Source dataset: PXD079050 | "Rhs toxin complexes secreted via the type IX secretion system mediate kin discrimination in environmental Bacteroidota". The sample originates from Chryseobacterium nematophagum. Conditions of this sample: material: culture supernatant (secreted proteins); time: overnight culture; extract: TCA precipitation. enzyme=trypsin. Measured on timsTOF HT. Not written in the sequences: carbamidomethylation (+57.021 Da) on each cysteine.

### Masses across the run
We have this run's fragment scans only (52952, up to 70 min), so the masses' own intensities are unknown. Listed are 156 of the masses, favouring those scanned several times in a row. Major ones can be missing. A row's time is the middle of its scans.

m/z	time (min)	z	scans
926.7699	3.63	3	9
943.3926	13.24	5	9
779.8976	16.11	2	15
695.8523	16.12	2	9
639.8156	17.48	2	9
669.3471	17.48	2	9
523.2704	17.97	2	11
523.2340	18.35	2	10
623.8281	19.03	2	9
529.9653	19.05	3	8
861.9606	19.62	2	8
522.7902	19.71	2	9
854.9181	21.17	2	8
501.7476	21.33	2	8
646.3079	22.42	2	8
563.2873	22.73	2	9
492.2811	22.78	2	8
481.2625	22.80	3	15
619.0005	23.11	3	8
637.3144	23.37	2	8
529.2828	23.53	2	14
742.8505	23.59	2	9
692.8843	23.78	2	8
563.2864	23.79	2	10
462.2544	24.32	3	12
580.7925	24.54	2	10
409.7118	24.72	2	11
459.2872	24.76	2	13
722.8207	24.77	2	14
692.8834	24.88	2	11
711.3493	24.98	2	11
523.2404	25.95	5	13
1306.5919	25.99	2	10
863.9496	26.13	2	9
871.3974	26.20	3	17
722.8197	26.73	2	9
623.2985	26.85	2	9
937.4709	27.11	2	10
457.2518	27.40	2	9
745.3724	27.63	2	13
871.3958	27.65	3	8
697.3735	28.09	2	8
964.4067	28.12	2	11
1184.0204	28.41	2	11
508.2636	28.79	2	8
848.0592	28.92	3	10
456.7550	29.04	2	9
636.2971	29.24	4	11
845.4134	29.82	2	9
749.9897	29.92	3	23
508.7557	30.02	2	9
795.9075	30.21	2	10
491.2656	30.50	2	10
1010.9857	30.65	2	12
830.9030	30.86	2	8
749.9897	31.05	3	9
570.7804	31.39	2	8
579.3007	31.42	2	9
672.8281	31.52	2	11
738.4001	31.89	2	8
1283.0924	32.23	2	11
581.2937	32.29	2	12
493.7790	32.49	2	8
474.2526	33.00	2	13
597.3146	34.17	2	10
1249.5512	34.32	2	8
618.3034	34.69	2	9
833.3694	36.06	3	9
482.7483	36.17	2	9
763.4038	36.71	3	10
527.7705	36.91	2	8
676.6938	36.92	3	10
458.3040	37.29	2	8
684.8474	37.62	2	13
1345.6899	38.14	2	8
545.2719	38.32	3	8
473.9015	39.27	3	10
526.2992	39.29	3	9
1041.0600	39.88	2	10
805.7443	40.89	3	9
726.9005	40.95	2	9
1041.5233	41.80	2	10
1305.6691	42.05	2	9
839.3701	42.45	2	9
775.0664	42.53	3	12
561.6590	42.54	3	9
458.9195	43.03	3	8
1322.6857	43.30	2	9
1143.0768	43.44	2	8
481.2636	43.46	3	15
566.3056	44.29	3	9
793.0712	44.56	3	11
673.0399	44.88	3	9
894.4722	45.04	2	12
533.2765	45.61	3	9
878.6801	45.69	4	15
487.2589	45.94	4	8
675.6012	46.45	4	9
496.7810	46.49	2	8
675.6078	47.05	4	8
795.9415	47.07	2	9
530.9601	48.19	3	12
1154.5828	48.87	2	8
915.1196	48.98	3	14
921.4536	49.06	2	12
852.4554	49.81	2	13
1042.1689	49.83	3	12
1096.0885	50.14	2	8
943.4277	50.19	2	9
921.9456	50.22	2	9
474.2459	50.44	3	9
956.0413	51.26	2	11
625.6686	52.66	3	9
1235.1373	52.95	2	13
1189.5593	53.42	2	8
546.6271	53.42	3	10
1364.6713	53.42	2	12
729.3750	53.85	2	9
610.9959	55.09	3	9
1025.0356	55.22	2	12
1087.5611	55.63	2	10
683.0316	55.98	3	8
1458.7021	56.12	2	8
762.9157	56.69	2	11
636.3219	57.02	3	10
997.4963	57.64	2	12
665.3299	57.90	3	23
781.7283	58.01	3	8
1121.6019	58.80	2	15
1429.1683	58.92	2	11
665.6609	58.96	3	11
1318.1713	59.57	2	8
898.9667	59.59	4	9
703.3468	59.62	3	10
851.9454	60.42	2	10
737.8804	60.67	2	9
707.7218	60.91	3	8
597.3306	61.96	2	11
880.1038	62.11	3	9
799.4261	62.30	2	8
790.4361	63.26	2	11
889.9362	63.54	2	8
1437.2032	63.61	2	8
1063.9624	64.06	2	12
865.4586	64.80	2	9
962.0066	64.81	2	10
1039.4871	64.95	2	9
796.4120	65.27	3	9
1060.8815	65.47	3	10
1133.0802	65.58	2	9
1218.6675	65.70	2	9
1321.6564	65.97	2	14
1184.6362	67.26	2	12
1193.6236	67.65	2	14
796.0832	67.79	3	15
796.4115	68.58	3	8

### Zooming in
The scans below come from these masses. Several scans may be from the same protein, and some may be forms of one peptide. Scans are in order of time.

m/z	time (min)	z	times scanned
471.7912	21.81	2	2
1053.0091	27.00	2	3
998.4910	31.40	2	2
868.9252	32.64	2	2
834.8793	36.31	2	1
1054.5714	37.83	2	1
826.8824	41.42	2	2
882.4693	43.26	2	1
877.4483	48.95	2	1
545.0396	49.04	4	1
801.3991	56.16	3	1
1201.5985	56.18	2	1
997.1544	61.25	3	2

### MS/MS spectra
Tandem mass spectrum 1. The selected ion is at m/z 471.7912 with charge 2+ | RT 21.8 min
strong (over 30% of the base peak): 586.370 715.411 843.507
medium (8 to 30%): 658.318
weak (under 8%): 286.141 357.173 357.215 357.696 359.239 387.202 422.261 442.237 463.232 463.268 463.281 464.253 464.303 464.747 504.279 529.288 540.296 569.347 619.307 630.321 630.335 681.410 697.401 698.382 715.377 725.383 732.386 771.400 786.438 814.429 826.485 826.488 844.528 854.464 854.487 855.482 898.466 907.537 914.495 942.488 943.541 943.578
Best hit: VKENLIAR [90%]
Source protein: Cytidylate kinase (cmk, A0A3M7LD92)
Peak labels:
359.239 → y3
586.370 → y5
715.411 → y6
843.507 → y7
422.261 → y7++
357.215 → b3
569.347 → y5-NH3
697.401 → y6-H2O
698.382 → y6-NH3
826.485 → y7-NH3
463.281 → parent-NH3++

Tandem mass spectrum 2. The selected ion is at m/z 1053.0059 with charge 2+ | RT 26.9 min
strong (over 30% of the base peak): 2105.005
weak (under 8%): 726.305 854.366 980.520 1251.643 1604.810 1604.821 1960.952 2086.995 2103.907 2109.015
Best hit: EQEHMAKFLHMAKDYAR [60%]; or something unlisted [40%]
Source protein: Xylose isomerase (xylA, A0A3M7TEP4), if the peptide is right
Peak labels:
1251.643 → y10
854.366 → b7
2105.005 → parent

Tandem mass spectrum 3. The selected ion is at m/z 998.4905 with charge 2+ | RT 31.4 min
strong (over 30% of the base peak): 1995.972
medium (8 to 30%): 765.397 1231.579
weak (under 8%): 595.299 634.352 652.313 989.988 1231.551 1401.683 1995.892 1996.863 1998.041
Best hit: MKTYAGIPEENATLENSK [60%]; or something unlisted [40%]
Source protein: Agmatinase (speB, A0A3M7LBE3), if the peptide is right
Peak labels:
1231.579 → y11
1401.683 → y13
595.299 → b5
652.313 → b6
765.397 → b7
989.988 → parent-NH3++
1995.972 → parent

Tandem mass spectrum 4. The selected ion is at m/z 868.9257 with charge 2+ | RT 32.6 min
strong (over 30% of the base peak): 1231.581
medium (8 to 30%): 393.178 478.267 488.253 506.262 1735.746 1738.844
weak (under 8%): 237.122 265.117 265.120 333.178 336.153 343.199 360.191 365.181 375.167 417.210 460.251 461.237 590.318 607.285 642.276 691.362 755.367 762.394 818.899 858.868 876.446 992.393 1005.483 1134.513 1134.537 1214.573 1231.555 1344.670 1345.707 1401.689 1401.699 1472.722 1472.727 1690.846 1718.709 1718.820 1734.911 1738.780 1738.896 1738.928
Best hit: TYAGIPEENATLENSK [99%]
Source protein: Agmatinase (speB, A0A3M7LBE3)
Peak labels:
590.318 → y5
691.362 → y6
762.394 → y7
876.446 → y8
1005.483 → y9
1134.537 → y10
1231.581 → y11
1344.670 → y12
1401.689 → y13
1472.722 → y14
265.117 → b2
336.153 → b3
393.178 → b4
506.262 → b5
1214.573 → y11-NH3
607.285 → y11-H2O++
375.167 → b4-H2O
488.253 → b5-H2O
237.122 → a2
365.181 → a4
478.267 → a5
642.276 → PEENAT internal

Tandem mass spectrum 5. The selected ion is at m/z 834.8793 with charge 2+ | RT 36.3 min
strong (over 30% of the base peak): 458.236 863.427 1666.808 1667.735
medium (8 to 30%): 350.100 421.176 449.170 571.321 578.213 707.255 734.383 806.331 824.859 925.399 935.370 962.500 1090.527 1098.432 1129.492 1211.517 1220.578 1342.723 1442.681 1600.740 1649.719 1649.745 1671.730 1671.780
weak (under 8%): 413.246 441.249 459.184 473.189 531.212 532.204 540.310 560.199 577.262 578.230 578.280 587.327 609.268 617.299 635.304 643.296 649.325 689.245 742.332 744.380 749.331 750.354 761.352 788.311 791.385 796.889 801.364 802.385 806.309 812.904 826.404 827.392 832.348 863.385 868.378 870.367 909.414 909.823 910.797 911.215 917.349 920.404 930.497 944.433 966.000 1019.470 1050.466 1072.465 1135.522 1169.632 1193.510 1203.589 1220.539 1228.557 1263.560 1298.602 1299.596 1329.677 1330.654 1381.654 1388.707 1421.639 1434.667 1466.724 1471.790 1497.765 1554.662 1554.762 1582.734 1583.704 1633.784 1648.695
Best hit: SM(+15.99)DVEEVEYLPEGR [99%]
Source protein: Agmatinase (speB, A0A3M7LBE3)
Peak labels:
458.236 → y4
571.321 → y5
734.383 → y6
863.427 → y7
962.500 → y8
1220.578 → y10
1434.667 → y12
350.100 → b3
449.170 → b4
578.213 → b5
707.255 → b6
806.331 → b7
935.370 → b8
1098.432 → b9
1211.517 → b10
560.199 → b5-H2O
689.245 → b6-H2O
788.311 → b7-H2O
917.349 → b8-H2O
1193.510 → b10-H2O
421.176 → a4
473.189 → DVEE internal

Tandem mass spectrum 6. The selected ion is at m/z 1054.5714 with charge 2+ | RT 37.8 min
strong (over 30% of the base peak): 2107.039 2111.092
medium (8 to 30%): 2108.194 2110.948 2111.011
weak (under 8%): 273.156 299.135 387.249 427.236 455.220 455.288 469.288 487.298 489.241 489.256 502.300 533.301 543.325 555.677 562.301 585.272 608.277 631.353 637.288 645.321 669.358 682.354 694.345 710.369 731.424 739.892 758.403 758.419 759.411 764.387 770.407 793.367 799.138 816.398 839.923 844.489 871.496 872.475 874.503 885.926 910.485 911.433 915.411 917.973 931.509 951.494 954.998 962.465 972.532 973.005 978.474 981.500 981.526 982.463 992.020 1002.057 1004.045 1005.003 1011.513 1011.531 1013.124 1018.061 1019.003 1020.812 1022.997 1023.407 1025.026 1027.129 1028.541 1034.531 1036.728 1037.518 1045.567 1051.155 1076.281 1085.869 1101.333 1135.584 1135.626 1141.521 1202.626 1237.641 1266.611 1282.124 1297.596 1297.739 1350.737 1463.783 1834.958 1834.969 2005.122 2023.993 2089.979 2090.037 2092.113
Best hit: SGKKEDILTYETLQNLQK [90%]
Source protein: Ribosome-binding ATPase YchF (ychF, A0A3M7TI02)
Peak labels:
502.300 → y4
844.489 → y7
1237.641 → y10
1350.737 → y11
1463.783 → y12
273.156 → b3
645.321 → b6
758.403 → b7
871.496 → b8
972.532 → b9
1135.584 → b10
739.892 → b13++
981.500 → b17++
1002.057 → y17-H2O++
973.005 → b17-NH3++
1045.567 → parent-H2O++

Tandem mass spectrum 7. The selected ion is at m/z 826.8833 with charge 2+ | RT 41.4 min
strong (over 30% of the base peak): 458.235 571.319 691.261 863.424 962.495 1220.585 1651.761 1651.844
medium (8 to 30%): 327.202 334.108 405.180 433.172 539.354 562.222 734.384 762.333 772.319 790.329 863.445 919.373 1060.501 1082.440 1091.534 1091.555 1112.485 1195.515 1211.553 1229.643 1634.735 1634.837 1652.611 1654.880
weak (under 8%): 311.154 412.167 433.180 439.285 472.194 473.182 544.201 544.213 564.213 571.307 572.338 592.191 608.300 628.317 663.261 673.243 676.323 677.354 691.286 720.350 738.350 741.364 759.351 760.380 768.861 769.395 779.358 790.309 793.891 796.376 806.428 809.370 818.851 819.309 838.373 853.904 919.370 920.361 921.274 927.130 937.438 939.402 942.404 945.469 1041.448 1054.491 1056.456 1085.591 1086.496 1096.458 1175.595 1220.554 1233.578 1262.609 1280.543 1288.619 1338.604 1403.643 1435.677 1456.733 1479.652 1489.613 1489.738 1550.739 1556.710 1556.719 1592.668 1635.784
Against scan 5, this peptide measures about 15.99 Da lighter. The peaks in common include scan 5's y4, y5, y6, y7, y8 and y10. Moved by the same mass: scan 5's b3 to 334.108, b4 to 433.172, b5 to 562.222, b6 to 691.261, b7 to 790.329.
Best hit: SMDVEEVEYLPEGR [99%]
Source protein: Agmatinase (speB, A0A3M7LBE3)
Peak labels:
458.235 → y4
571.319 → y5
734.384 → y6
863.424 → y7
962.495 → y8
1091.534 → y9
1220.585 → y10
334.108 → b3
433.172 → b4
562.222 → b5
691.261 → b6
790.329 → b7
919.370 → b8
1082.440 → b9
1195.515 → b10
945.469 → y8-NH3
544.201 → b5-H2O
673.243 → b6-H2O
772.319 → b7-H2O
405.180 → a4
663.261 → a6
762.333 → a7

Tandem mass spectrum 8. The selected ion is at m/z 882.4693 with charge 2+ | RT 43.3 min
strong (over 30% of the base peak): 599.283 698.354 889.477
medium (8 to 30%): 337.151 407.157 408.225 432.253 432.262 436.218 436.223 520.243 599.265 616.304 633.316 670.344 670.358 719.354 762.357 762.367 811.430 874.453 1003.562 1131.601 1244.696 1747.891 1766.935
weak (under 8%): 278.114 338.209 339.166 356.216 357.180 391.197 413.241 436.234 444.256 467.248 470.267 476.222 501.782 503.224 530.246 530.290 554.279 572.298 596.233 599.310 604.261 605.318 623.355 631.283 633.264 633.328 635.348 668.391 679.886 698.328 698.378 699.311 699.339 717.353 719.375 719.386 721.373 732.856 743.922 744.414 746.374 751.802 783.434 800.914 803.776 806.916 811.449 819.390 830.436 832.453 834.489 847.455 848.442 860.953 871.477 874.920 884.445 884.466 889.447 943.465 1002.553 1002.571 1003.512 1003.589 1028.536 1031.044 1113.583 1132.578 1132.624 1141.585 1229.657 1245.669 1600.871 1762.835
Best hit: YNELLELGITADREK [99%]
Source protein: Cytidylate kinase (cmk, A0A3M7LD92)
Peak labels:
432.253 → y3
719.375 → y6
832.453 → y7
889.477 → y8
1002.553 → y9
501.782 → y9++
1131.601 → y10
1244.696 → y11
743.922 → y13++
1600.871 → y14
278.114 → b2
407.157 → b3
520.243 → b4
633.328 → b5
762.367 → b6
530.246 → y4-NH3
871.477 → y8-H2O
436.234 → y8-H2O++
1113.583 → y10-H2O
616.304 → b5-NH3
1028.536 → b9-NH3
338.209 → ELL-H2O internal
339.166 → NEL-H2O internal
356.216 → ELL internal
357.180 → NEL internal
413.241 → LELG internal

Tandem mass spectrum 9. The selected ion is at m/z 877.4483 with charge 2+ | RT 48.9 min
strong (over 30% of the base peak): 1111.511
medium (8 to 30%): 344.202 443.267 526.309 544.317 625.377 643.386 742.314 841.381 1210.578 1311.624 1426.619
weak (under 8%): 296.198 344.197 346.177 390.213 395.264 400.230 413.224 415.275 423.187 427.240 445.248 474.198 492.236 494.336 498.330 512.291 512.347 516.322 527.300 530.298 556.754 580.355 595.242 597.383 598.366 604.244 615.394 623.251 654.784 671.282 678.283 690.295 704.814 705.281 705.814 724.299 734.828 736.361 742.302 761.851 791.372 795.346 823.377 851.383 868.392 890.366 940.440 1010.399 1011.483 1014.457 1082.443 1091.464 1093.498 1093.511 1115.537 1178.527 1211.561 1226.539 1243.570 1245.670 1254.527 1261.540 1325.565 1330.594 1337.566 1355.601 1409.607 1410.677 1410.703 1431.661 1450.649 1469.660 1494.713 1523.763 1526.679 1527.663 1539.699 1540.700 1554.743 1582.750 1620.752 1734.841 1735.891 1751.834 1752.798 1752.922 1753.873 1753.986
Best hit: VMLVTVPYDGTSTWGK [99%]
Source protein: Agmatinase (speB, A0A3M7LBE3)
Peak labels:
390.213 → y3
736.361 → y7
851.383 → y8
1014.457 → y9
1111.511 → y10
1210.578 → y11
1311.624 → y12
1410.677 → y13
1523.763 → y14
344.202 → b3
443.267 → b4
544.317 → b5
643.386 → b6
1093.498 → y10-H2O
526.309 → b5-H2O
625.377 → b6-H2O
415.275 → a4
516.322 → a5
615.394 → a6
445.248 → MLVT internal
Another precursor seems to contribute: ASYTSMTAVVFSDDMK, 2+, precursor 876.90. Ions: b4 423.187, y5 595.242, b7 742.314, y7 841.381, y8 940.440, b10 1011.483, y11 1243.570, y13 1431.661

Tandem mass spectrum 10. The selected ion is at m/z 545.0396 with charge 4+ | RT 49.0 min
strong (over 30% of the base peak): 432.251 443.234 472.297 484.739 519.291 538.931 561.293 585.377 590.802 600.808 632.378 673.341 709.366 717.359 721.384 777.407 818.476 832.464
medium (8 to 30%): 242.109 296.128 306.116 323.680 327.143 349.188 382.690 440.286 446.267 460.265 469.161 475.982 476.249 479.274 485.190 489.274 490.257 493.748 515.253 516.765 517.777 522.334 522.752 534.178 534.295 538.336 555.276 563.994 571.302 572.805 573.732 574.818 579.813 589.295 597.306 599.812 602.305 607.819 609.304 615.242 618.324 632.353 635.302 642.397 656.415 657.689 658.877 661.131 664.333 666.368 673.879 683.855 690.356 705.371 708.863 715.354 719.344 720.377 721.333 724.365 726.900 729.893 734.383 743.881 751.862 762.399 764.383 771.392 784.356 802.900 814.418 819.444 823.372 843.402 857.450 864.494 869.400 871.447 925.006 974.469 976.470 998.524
Best hit: NDKLFTLFGGEHSVSIGSIR [90%]
Source protein: Agmatinase (speB, A0A3M7LBE3)
Peak labels:
432.251 → y4
632.378 → y6
818.476 → y8
571.302 → y11++
599.812 → y12++
673.341 → y13++
729.893 → y14++
618.324 → b5
832.464 → b7
490.257 → b8++
590.802 → y12-H2O++
664.333 → y13-H2O++
721.384 → y14-NH3++
715.354 → b13-NH3++
764.383 → b14-H2O++

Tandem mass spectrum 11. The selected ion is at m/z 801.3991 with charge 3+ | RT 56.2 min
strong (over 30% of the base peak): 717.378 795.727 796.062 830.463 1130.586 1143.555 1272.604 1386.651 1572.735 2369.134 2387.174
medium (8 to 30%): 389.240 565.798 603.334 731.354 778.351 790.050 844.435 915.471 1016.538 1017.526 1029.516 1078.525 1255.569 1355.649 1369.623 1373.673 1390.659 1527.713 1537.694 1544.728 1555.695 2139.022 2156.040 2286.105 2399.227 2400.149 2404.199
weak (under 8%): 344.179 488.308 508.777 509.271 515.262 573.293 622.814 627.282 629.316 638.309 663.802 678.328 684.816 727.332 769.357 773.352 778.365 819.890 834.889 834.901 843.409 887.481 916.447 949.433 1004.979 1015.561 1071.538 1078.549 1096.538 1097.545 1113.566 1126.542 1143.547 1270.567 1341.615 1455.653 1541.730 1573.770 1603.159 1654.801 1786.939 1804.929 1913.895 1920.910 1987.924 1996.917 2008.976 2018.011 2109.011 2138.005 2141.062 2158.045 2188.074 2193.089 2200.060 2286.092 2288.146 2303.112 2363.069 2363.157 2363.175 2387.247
Best hit: VFFAHEIANNENWINDVLEK [99%]
Source protein: Agmatinase (speB, A0A3M7LBE3)
Peak labels:
389.240 → y3
488.308 → y4
603.334 → y5
717.378 → y6
830.463 → y7
1016.538 → y8
508.777 → y8++
1130.586 → y9
565.798 → y9++
1373.673 → y11
2008.976 → y17
2156.040 → y18
1078.525 → y18++
2303.112 → y19
731.354 → b6
844.435 → b7
915.471 → b8
1029.516 → b9
515.262 → b9++
1143.555 → b10
1272.604 → b11
1386.651 → b12
1572.735 → b13
843.409 → b14++
1113.566 → y9-NH3
1355.649 → y11-H2O
678.328 → y11-H2O++
1541.730 → y13-NH3
1654.801 → y14-NH3
1920.910 → y16-NH3
2139.022 → y18-NH3
2286.092 → y19-NH3
1143.547 → y19-NH3++
1126.542 → b10-NH3
1255.569 → b11-NH3
1369.623 → b12-NH3
684.816 → b12-H2O++
1555.695 → b13-NH3
778.351 → b13-NH3++
834.889 → b14-NH3++
949.433 → b16-NH3++
1996.917 → b17-NH3
2109.011 → b18-H2O
887.481 → a8
1544.728 → a13
795.727 → parent-NH3+++
796.062 → parent-NH3+++ M+1

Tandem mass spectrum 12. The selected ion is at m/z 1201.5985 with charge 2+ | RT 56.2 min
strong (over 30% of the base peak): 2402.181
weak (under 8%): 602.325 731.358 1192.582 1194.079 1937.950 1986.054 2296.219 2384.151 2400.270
Best hit: VFFAHEIANNENWINDVLEK [60%]; or something unlisted [40%]
Source protein: Agmatinase (speB, A0A3M7LBE3), if the peptide is right
Peak labels:
1937.950 → y16
731.358 → b6
1192.582 → parent-H2O++
2402.181 → parent

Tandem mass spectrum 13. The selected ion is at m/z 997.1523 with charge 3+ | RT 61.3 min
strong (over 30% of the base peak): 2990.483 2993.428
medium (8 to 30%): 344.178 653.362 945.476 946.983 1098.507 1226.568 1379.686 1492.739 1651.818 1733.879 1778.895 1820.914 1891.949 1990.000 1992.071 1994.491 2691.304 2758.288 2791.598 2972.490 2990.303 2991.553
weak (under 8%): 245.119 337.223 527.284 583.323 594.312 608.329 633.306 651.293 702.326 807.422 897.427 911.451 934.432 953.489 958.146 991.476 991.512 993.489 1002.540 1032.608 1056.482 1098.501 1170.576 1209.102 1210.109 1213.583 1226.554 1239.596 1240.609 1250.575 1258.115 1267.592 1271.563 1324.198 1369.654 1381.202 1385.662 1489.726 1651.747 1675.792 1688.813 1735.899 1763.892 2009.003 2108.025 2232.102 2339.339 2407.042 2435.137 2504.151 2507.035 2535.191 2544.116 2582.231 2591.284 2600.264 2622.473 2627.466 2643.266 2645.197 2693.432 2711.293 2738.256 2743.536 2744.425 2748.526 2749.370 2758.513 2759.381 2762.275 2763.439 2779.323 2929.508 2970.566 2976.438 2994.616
Best hit: unidentified

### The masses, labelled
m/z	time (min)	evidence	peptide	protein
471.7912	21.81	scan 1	VKENLIAR	cmk
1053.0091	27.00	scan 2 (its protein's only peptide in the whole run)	EQEHMAKFLHMAKDYAR (uncertain)	xylA, if the peptide is right (rests on one peptide)
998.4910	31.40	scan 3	MKTYAGIPEENATLENSK (uncertain)	speB, if the peptide is right
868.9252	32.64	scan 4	TYAGIPEENATLENSK	speB
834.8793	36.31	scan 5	SM(+15.99)DVEEVEYLPEGR	speB
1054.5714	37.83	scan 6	SGKKEDILTYETLQNLQK	ychF
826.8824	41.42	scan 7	SMDVEEVEYLPEGR	speB
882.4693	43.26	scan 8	YNELLELGITADREK	cmk
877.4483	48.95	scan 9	VMLVTVPYDGTSTWGK	speB
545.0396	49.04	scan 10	NDKLFTLFGGEHSVSIGSIR	speB
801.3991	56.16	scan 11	VFFAHEIANNENWINDVLEK	speB
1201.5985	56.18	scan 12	VFFAHEIANNENWINDVLEK (uncertain)	speB, if the peptide is right
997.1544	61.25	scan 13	unknown	-

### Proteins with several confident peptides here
- Scans 1 and 8: 2 peptides of Cytidylate kinase (cmk, A0A3M7LD92). These scans cover residues 160-182 of its 224 residues.
- Scans 4, 5, 7, 9, 10 and 11: 5 peptides of Agmatinase (speB, A0A3M7LBE3). These scans cover residues 3-34, 95-114 and 165-198 of its 284 residues. Scans 3 and 12 may belong here too.